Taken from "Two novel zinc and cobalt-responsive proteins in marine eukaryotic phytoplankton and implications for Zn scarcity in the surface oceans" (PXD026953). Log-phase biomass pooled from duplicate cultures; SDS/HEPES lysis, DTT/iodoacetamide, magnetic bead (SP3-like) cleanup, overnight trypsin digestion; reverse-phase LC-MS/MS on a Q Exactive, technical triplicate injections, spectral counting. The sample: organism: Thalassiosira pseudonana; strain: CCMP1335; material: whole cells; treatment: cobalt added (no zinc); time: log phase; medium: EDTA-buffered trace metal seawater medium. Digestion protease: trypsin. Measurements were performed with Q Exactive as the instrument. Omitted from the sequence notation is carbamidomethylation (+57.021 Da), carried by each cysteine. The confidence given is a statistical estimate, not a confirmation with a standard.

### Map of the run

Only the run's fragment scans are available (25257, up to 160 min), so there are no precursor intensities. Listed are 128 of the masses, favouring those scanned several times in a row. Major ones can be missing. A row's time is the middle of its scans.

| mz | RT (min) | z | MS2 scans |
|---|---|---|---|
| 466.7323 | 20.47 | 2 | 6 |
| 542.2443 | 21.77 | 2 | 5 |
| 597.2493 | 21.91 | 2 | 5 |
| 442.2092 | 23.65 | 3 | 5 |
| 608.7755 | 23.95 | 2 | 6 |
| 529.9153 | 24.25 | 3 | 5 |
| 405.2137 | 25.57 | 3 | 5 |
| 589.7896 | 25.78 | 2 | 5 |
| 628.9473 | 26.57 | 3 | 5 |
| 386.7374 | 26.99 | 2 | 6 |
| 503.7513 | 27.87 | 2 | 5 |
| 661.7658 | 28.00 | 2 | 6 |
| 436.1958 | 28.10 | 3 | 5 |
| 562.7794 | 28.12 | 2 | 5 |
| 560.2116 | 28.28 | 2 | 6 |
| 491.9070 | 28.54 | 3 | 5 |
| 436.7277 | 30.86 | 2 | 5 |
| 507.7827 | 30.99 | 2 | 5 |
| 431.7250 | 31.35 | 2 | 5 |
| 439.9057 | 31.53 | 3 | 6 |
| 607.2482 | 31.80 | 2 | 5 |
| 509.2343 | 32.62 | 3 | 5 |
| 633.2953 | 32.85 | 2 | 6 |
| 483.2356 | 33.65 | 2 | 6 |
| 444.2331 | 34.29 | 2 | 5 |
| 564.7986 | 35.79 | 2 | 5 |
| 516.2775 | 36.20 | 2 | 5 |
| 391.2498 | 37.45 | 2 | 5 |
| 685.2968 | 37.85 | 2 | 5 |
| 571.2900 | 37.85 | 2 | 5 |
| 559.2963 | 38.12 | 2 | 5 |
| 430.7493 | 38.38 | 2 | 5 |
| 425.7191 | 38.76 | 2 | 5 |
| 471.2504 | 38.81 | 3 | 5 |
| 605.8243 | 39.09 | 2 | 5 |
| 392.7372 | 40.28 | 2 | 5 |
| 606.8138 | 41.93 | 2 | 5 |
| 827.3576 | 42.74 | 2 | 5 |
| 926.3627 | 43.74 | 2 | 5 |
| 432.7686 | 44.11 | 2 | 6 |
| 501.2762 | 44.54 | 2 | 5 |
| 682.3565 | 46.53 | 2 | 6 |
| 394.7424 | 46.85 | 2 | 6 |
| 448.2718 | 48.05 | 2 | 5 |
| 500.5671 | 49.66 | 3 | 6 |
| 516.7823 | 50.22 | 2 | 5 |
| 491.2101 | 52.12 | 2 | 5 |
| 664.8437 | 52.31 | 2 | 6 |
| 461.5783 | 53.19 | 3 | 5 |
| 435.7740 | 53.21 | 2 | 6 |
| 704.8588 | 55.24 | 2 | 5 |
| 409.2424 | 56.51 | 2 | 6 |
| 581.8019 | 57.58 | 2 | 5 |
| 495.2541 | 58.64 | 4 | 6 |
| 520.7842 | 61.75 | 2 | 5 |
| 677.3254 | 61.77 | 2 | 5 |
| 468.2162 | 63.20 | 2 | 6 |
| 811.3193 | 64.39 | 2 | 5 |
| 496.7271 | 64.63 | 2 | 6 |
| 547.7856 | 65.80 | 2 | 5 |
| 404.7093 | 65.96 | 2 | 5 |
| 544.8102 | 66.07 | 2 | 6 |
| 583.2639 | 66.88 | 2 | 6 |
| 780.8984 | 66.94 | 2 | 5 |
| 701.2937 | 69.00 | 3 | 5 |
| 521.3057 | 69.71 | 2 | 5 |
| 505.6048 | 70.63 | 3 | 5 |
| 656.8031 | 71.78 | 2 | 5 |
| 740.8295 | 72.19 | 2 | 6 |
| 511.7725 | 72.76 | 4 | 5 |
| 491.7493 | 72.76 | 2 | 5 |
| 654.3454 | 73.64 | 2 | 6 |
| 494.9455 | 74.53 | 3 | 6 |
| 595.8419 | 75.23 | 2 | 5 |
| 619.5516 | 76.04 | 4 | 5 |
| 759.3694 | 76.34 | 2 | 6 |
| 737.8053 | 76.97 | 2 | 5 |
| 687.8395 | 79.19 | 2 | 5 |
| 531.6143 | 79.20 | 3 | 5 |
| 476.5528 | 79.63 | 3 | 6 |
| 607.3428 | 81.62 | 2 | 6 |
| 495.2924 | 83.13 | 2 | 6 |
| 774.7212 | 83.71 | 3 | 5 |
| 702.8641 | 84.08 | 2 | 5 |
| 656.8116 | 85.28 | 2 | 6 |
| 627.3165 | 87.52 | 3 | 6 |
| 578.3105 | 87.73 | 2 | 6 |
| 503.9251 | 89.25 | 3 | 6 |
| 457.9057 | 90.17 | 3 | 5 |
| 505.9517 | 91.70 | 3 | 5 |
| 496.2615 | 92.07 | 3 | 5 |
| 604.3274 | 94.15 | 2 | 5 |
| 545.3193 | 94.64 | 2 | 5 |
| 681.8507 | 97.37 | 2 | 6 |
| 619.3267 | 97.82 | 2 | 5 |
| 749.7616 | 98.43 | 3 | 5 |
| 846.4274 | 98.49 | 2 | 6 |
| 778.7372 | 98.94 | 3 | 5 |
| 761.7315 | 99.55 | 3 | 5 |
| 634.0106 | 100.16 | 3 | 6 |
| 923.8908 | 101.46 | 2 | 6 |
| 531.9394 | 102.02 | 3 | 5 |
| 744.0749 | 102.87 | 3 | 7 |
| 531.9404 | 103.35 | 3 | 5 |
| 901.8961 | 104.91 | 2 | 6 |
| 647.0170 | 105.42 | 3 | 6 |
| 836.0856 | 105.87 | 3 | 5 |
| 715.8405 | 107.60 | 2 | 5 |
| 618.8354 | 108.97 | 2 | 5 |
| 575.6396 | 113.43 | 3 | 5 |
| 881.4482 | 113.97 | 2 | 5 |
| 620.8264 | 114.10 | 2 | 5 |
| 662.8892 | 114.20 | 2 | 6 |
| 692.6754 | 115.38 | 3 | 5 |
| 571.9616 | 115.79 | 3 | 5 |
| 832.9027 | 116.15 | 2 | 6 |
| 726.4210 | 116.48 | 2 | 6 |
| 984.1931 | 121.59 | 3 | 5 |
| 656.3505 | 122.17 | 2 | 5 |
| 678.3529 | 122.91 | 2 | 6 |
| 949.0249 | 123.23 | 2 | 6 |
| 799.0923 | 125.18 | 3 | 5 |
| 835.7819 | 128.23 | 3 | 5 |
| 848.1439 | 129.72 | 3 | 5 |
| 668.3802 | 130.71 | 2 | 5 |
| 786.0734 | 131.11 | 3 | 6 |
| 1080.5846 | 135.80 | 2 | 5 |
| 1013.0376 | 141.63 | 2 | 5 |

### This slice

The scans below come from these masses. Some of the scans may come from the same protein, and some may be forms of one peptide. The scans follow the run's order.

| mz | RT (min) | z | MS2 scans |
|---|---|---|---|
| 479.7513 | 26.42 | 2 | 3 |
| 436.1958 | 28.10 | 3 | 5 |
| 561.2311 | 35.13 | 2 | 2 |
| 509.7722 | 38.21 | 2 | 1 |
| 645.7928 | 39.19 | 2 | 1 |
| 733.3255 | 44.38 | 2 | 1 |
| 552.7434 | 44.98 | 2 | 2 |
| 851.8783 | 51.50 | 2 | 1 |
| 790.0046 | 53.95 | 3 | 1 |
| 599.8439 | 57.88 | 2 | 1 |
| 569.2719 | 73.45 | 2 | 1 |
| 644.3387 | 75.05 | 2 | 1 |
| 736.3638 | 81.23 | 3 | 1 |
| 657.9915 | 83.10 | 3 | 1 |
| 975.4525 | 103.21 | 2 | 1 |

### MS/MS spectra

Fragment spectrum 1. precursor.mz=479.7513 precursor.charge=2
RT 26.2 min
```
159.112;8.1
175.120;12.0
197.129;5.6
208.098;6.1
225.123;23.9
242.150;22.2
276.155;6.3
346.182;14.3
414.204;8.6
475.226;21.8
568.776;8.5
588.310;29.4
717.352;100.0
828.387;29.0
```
Peptide call: LQEIENGR, high
Source protein: Member of fucoxanthin chlorophyll a/c family, lhca clade (Lhca6, B8BYV3, Thalassiosira pseudonana)
Assigned peaks:
mz,ion
175.120,y1
225.123,b2-NH3
242.150,b2
346.182,y3
414.204,y7-H2O(2+)
475.226,y4
588.310,y5
717.352,y6
828.387,y7-NH3

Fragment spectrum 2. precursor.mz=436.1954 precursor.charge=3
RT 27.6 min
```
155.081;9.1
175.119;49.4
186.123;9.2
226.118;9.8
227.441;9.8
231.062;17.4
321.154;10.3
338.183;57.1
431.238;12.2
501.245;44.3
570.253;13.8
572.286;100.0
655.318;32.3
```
Peptide call: GKDDATM(+15.99)AYYR, high
Source protein: Pt17531-like protein (FCP3, B8CEQ3, Thalassiosira pseudonana)
Assigned peaks:
mz,ion
175.119,y1
186.123,b2
231.062,DD internal
321.154,y2-NH3
338.183,y2
501.245,y3
570.253,b6-H2O
572.286,y4
655.318,y5-CH4SO

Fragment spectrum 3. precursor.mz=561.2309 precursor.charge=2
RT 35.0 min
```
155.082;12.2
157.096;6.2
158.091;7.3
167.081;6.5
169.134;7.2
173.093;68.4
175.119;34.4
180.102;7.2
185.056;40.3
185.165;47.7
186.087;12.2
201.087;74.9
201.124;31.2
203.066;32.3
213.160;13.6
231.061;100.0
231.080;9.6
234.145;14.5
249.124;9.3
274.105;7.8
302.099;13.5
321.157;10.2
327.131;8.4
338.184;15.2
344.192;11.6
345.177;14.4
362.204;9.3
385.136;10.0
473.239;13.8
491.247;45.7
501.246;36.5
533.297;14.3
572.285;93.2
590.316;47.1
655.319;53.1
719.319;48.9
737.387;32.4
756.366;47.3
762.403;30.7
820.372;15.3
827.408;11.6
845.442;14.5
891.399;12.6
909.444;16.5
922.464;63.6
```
Compared with scan 2, this peptide measures about 185.12 Da lighter. Shared peaks include scan 2's y1, y2, y3 and y4.
Peptide call: DDATM(+15.99)AYYR, high
Source protein: Pt17531-like protein (FCP3, B8CEQ3, Thalassiosira pseudonana)
Assigned peaks:
mz,ion
158.091,y1-NH3
175.119,y1
203.066,a2
231.061,b2
274.105,a3
302.099,b3
321.157,y2-NH3
338.184,y2
385.136,b4-H2O
501.246,y3
572.285,y4
655.319,y5-CH4SO
719.319,y5
756.366,y6-CH4SO
820.372,y6
827.408,y7-CH4SO
891.399,y7
Likely co-fragmented peptide: AEANFVEQSK, 2+, precursor 561.78. Ions: b2 201.087, y2 234.145, y3 362.204, y4 491.247, y5 590.316, y6 737.387, y8 922.464

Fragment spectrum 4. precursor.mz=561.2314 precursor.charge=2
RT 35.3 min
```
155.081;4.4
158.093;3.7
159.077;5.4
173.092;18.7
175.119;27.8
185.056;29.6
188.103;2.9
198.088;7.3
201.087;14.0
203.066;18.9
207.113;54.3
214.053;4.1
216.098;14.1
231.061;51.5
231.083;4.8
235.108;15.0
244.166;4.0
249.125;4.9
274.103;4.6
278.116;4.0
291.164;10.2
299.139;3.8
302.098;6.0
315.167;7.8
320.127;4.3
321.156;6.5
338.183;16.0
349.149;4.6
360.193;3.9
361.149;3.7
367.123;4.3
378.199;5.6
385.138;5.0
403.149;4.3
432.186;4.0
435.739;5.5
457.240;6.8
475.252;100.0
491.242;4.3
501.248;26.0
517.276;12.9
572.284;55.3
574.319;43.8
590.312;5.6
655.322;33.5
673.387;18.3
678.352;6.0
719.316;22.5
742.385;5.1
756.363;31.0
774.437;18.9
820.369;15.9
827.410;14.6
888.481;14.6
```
Same precursor as scan 3 and at about the same time. Recurring here: scan 3's b2, b3, y1, y2, y3, y4, y5 and y6.
Peptide call: DDATM(+15.99)AYYR, high
Source protein: Pt17531-like protein (FCP3, B8CEQ3, Thalassiosira pseudonana)
Assigned peaks:
mz,ion
158.093,y1-NH3
175.119,y1
203.066,a2
231.061,b2
274.103,a3
302.098,b3
320.127,ATM(+15.99) internal
321.156,y2-NH3
338.183,y2
385.138,b4-H2O
403.149,b4
501.248,y3
572.284,y4
655.322,y5-CH4SO
719.316,y5
820.369,y6
827.410,y7-CH4SO

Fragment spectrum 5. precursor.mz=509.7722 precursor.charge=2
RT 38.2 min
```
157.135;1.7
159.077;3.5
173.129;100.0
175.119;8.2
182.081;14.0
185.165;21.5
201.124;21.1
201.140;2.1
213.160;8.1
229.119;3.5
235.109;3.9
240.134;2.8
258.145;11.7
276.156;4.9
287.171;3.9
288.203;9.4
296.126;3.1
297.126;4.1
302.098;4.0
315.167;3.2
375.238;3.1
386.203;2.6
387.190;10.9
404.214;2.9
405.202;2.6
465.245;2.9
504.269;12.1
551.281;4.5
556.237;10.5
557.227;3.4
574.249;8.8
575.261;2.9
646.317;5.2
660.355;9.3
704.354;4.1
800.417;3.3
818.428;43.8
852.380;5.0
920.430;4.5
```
Peptide call: SIGTGVVEEK, high
Source protein: EF-hand domain-containing protein (THAPSDRAFT_21594, B8BWS3, Thalassiosira pseudonana)
Assigned peaks:
mz,ion
159.077,GT internal
173.129,a2
201.124,b2
229.119,VE internal
240.134,b3-H2O
258.145,b3
276.156,y2
315.167,GTGV internal
387.190,y3-H2O
405.202,y3
504.269,y4
660.355,y6
800.417,y8-H2O
818.428,y8

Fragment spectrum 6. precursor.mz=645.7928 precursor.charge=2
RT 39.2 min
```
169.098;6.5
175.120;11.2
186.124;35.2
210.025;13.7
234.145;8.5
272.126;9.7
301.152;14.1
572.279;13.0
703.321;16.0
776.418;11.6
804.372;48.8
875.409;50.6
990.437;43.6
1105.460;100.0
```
Relative to scan 2, the neutral mass is about 15.99 Da lighter. Shared peaks include that scan's b2, y1 and y4.
Peptide call: GKDDATMAYYR, high
Source protein: Pt17531-like protein (FCP3, B8CEQ3, Thalassiosira pseudonana)
Assigned peaks:
mz,ion
169.098,b2-NH3
175.120,y1
186.124,b2
301.152,b3
572.279,y4
703.321,y5
804.372,y6
875.409,y7
990.437,y8
1105.460,y9

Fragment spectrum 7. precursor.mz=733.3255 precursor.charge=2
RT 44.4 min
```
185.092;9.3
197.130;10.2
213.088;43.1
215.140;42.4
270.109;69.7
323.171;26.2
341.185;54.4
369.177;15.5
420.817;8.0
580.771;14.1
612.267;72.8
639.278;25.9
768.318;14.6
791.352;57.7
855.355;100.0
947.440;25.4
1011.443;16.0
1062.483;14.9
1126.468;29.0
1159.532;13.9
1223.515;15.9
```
Peptide call: ELPDGVSETEM(+15.99)SR, high
Source protein: Sideroflexin 5 (THAPSDRAFT_28704, B8C674, Thalassiosira pseudonana)
Assigned peaks:
mz,ion
185.092,PD-CO internal
213.088,PD internal
215.140,a2
270.109,PDG internal
369.177,PDGV internal
612.267,y11(2+)
639.278,y5
768.318,y6
791.352,y7-CH4SO
855.355,y7
947.440,y9-CH4SO
1011.443,y9
1126.468,y10
1159.532,y11-CH4SO
1223.515,y11

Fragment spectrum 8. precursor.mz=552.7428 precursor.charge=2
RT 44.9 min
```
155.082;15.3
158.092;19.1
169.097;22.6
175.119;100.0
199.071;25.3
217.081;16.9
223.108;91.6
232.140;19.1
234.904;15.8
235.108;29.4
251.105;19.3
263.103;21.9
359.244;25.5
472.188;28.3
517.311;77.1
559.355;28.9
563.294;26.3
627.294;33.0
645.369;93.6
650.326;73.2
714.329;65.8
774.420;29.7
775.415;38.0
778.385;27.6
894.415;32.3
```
Peptide call: FDQSTFM(+15.99)GR, fairly high
Source protein: Sideroflexin 5 (THAPSDRAFT_28704, B8C674, Thalassiosira pseudonana)
Assigned peaks:
mz,ion
158.092,y1-NH3
175.119,y1
232.140,y2
235.108,a2
263.103,b2
563.294,y5-CH4SO
627.294,y5
650.326,y6-CH4SO
714.329,y6
778.385,y7-CH4SO

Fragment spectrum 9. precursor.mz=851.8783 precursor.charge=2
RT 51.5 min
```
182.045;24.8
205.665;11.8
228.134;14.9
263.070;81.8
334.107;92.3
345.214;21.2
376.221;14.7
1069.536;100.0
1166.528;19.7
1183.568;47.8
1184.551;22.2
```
Peptide call: DM(+15.99)AWNPNENVGNPTK, fairly high
Source protein: Uncharacterized protein (THAPSDRAFT_2311, B8BU02, Thalassiosira pseudonana)
Assigned peaks:
mz,ion
263.070,b2
334.107,b3
345.214,y3
1069.536,y10
1183.568,y11

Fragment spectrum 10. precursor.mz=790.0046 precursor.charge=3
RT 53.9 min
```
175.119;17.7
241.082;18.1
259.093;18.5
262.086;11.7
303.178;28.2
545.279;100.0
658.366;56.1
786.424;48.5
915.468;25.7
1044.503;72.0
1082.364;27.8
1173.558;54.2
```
Peptide call: TCEGM(+15.99)TEEQIEEEQLNQQR, high
Source protein: Uncharacterized protein (THAPSDRAFT_20671, B8BQ00, Thalassiosira pseudonana)
Assigned peaks:
mz,ion
175.119,y1
241.082,EE-H2O internal
259.093,EE internal
262.086,b2
303.178,y2
545.279,y4
658.366,y5
786.424,y6
915.468,y7
1044.503,y8
1173.558,y9

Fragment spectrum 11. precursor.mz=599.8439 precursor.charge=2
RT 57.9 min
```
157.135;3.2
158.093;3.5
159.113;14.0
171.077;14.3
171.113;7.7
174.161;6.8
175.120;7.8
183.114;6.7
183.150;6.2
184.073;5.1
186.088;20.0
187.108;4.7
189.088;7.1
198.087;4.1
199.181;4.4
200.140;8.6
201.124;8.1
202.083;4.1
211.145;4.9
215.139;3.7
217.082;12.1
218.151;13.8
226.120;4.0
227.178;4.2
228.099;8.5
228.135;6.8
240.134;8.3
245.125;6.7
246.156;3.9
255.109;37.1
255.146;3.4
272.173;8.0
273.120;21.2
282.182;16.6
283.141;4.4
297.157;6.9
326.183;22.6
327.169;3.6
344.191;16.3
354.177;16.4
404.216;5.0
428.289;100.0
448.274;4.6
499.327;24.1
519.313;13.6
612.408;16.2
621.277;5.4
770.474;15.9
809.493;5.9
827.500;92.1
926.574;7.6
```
Peptide call: AGGSVGGTLAPLAK, high
Source protein: Rab-like rab-type small G protein (THAPSDRAFT_3582, B8BY70, Thalassiosira pseudonana)
Assigned peaks:
mz,ion
158.093,a3
159.113,SV-CO internal
183.150,PL-CO internal
184.073,GGS-H2O internal
186.088,b3
187.108,SV internal
200.140,y2-H2O
201.124,y2-NH3
202.083,GGS internal
211.145,PL internal
215.139,TL internal
218.151,y2
245.125,a4
255.109,b4-H2O
273.120,b4
282.182,LAP internal
354.177,b5-H2O
428.289,y4
499.327,y5
612.408,y6
770.474,y8
809.493,y9-H2O
827.500,y9
926.574,y10

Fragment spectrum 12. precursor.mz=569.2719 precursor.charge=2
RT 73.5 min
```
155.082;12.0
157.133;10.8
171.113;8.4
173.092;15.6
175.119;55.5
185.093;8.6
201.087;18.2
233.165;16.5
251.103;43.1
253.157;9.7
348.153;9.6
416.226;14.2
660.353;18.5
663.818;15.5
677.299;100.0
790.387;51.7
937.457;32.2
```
Peptide call: EAFLNCLDR, high
Source protein: Uncharacterized protein (THAPSDRAFT_2311, B8BU02, Thalassiosira pseudonana)
Assigned peaks:
mz,ion
173.092,a2
175.119,y1
201.087,b2
348.153,b3
677.299,y5
790.387,y6
937.457,y7

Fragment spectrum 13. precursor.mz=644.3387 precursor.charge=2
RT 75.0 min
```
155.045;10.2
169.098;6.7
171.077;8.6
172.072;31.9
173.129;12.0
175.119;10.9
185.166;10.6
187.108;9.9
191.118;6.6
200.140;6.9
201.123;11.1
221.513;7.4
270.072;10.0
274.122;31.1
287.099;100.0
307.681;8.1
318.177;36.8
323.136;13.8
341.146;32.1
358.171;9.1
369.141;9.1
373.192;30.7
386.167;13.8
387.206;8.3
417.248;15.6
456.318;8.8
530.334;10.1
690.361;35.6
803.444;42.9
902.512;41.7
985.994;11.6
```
Peptide call: GNDVVICLVGNK, high
Source protein: Rab-like rab-type small G protein (THAPSDRAFT_3582, B8BY70, Thalassiosira pseudonana)
Assigned peaks:
mz,ion
155.045,b2-NH3
172.072,b2
270.072,b3-NH3
274.122,IC internal
287.099,b3
318.177,y3
358.171,a4
369.141,b4-NH3
373.192,VIC internal
386.167,b4
387.206,ICL internal
417.248,y4
530.334,y5
690.361,y6
803.444,y7
902.512,y8

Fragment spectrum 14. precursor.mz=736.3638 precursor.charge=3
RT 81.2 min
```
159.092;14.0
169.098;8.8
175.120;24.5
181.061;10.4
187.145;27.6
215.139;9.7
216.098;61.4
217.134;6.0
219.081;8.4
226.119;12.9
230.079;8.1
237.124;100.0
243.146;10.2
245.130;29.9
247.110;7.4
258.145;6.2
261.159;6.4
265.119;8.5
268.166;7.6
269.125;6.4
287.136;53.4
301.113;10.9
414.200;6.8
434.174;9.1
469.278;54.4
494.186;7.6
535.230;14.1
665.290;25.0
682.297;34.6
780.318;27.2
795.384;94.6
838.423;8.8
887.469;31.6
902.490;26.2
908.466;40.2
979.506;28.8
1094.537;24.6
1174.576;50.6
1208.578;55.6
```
Peptide call: SQAM(+15.99)PFLNKPALLDGSMAGDK, fairly high
Source protein: Member of fucoxanthin chlorophyll a/c family, lhca clade (Lhca6, B8BYV3, Thalassiosira pseudonana)
Assigned peaks:
mz,ion
216.098,b2
269.125,b3-H2O
287.136,b3
434.174,b4
665.290,y7
780.318,y8
887.469,y17(2+)
1174.576,y12

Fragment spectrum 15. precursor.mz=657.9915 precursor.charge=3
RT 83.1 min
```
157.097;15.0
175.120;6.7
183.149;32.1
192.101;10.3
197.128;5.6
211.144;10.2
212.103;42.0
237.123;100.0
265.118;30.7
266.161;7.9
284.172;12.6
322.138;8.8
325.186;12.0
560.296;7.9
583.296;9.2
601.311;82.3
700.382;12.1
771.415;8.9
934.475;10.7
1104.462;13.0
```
Peptide call: TYGVEYPNLYAVPGYHK as its M+1 isotope, medium; alternatively TYGVEYPN(+0.98)LYAVPGYHK, very low
Deamidation and a 13C precursor both add about 1 Da.
Source protein: Uncharacterized protein (THAPSDRAFT_38449, B8CEX2, Thalassiosira pseudonana)
Assigned peaks for the leading candidate:
mz,ion
157.097,GV internal
197.128,VP internal
212.103,PN internal
237.123,a2
265.118,b2
266.161,y2-H2O
284.172,y2
322.138,b3
325.186,PNL internal
601.311,y5
700.382,y6
771.415,y7
934.475,y8

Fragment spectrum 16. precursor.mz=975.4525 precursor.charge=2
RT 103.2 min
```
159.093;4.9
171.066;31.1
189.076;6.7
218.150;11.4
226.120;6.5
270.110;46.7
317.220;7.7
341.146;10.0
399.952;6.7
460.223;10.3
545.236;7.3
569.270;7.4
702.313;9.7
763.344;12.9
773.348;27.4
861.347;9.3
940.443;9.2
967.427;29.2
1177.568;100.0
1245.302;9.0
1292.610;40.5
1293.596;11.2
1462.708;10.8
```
Peptide call: APGDFGLDPLGFCNGDVAK, high
Source protein: Member of fucoxanthin chlorophyll a/c family, lhca clade (Lhca6, B8BYV3, Thalassiosira pseudonana)
Assigned peaks:
mz,ion
218.150,y2
226.120,b3
270.110,PGD internal
317.220,y3
341.146,b4
545.236,b6
763.344,y7
773.348,b8
967.427,y9
1177.568,y11
1292.610,y12
1462.708,y14

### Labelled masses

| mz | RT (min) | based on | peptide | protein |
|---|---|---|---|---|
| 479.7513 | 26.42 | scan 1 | LQEIENGR | Lhca6 |
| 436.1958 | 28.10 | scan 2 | GKDDATM(+15.99)AYYR | FCP3 |
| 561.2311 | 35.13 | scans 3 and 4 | DDATM(+15.99)AYYR | FCP3 |
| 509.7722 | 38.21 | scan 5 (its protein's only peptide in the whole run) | SIGTGVVEEK | EF-hand domain-containing protein (B8BWS3) (rests on one peptide) |
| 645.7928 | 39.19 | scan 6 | GKDDATMAYYR | FCP3 |
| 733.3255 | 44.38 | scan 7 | ELPDGVSETEM(+15.99)SR | Sideroflexin 5 (B8C674) |
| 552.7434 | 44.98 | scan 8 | FDQSTFM(+15.99)GR | Sideroflexin 5 (B8C674) |
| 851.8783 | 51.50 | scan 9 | DM(+15.99)AWNPNENVGNPTK | Uncharacterized protein (B8BU02) |
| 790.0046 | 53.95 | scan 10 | TCEGM(+15.99)TEEQIEEEQLNQQR | Uncharacterized protein (B8BQ00) |
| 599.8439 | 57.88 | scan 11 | AGGSVGGTLAPLAK | Rab-like rab-type small G protein (B8BY70) |
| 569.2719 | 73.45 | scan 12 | EAFLNCLDR | Uncharacterized protein (B8BU02) |
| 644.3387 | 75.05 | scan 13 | GNDVVICLVGNK | Rab-like rab-type small G protein (B8BY70) |
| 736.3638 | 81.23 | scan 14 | SQAM(+15.99)PFLNKPALLDGSMAGDK | Lhca6 |
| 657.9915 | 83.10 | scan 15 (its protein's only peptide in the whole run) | TYGVEYPNLYAVPGYHK as its M+1 isotope (uncertain) | Uncharacterized protein (B8CEX2) (rests on one peptide) |
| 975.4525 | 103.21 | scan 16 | APGDFGLDPLGFCNGDVAK | Lhca6 |

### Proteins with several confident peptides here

- Scans 1, 14 and 16: 3 peptides of Member of fucoxanthin chlorophyll a/c family, lhca clade (Lhca6, B8BYV3, Thalassiosira pseudonana). These scans cover residues 34-54, 155-173 and 179-186 of its 219 residues.
- Scans 2, 3, 4 and 6: 2 peptides of Pt17531-like protein (FCP3, B8CEQ3, Thalassiosira pseudonana). These scans cover residues 55-65 of its 196 residues.
- Scans 7 and 8: 2 peptides of Sideroflexin 5 (THAPSDRAFT_28704, B8C674, Thalassiosira pseudonana). These scans cover residues 12-20 and 56-68 of its 334 residues.
- Scans 9 and 12: 2 peptides of Uncharacterized protein (THAPSDRAFT_2311, B8BU02, Thalassiosira pseudonana). These scans cover residues 109-123 and 238-246 of its 474 residues.
- Scans 11 and 13: 2 peptides of Rab-like rab-type small G protein (THAPSDRAFT_3582, B8BY70, Thalassiosira pseudonana). These scans cover residues 16-29 and 132-143 of its 202 residues.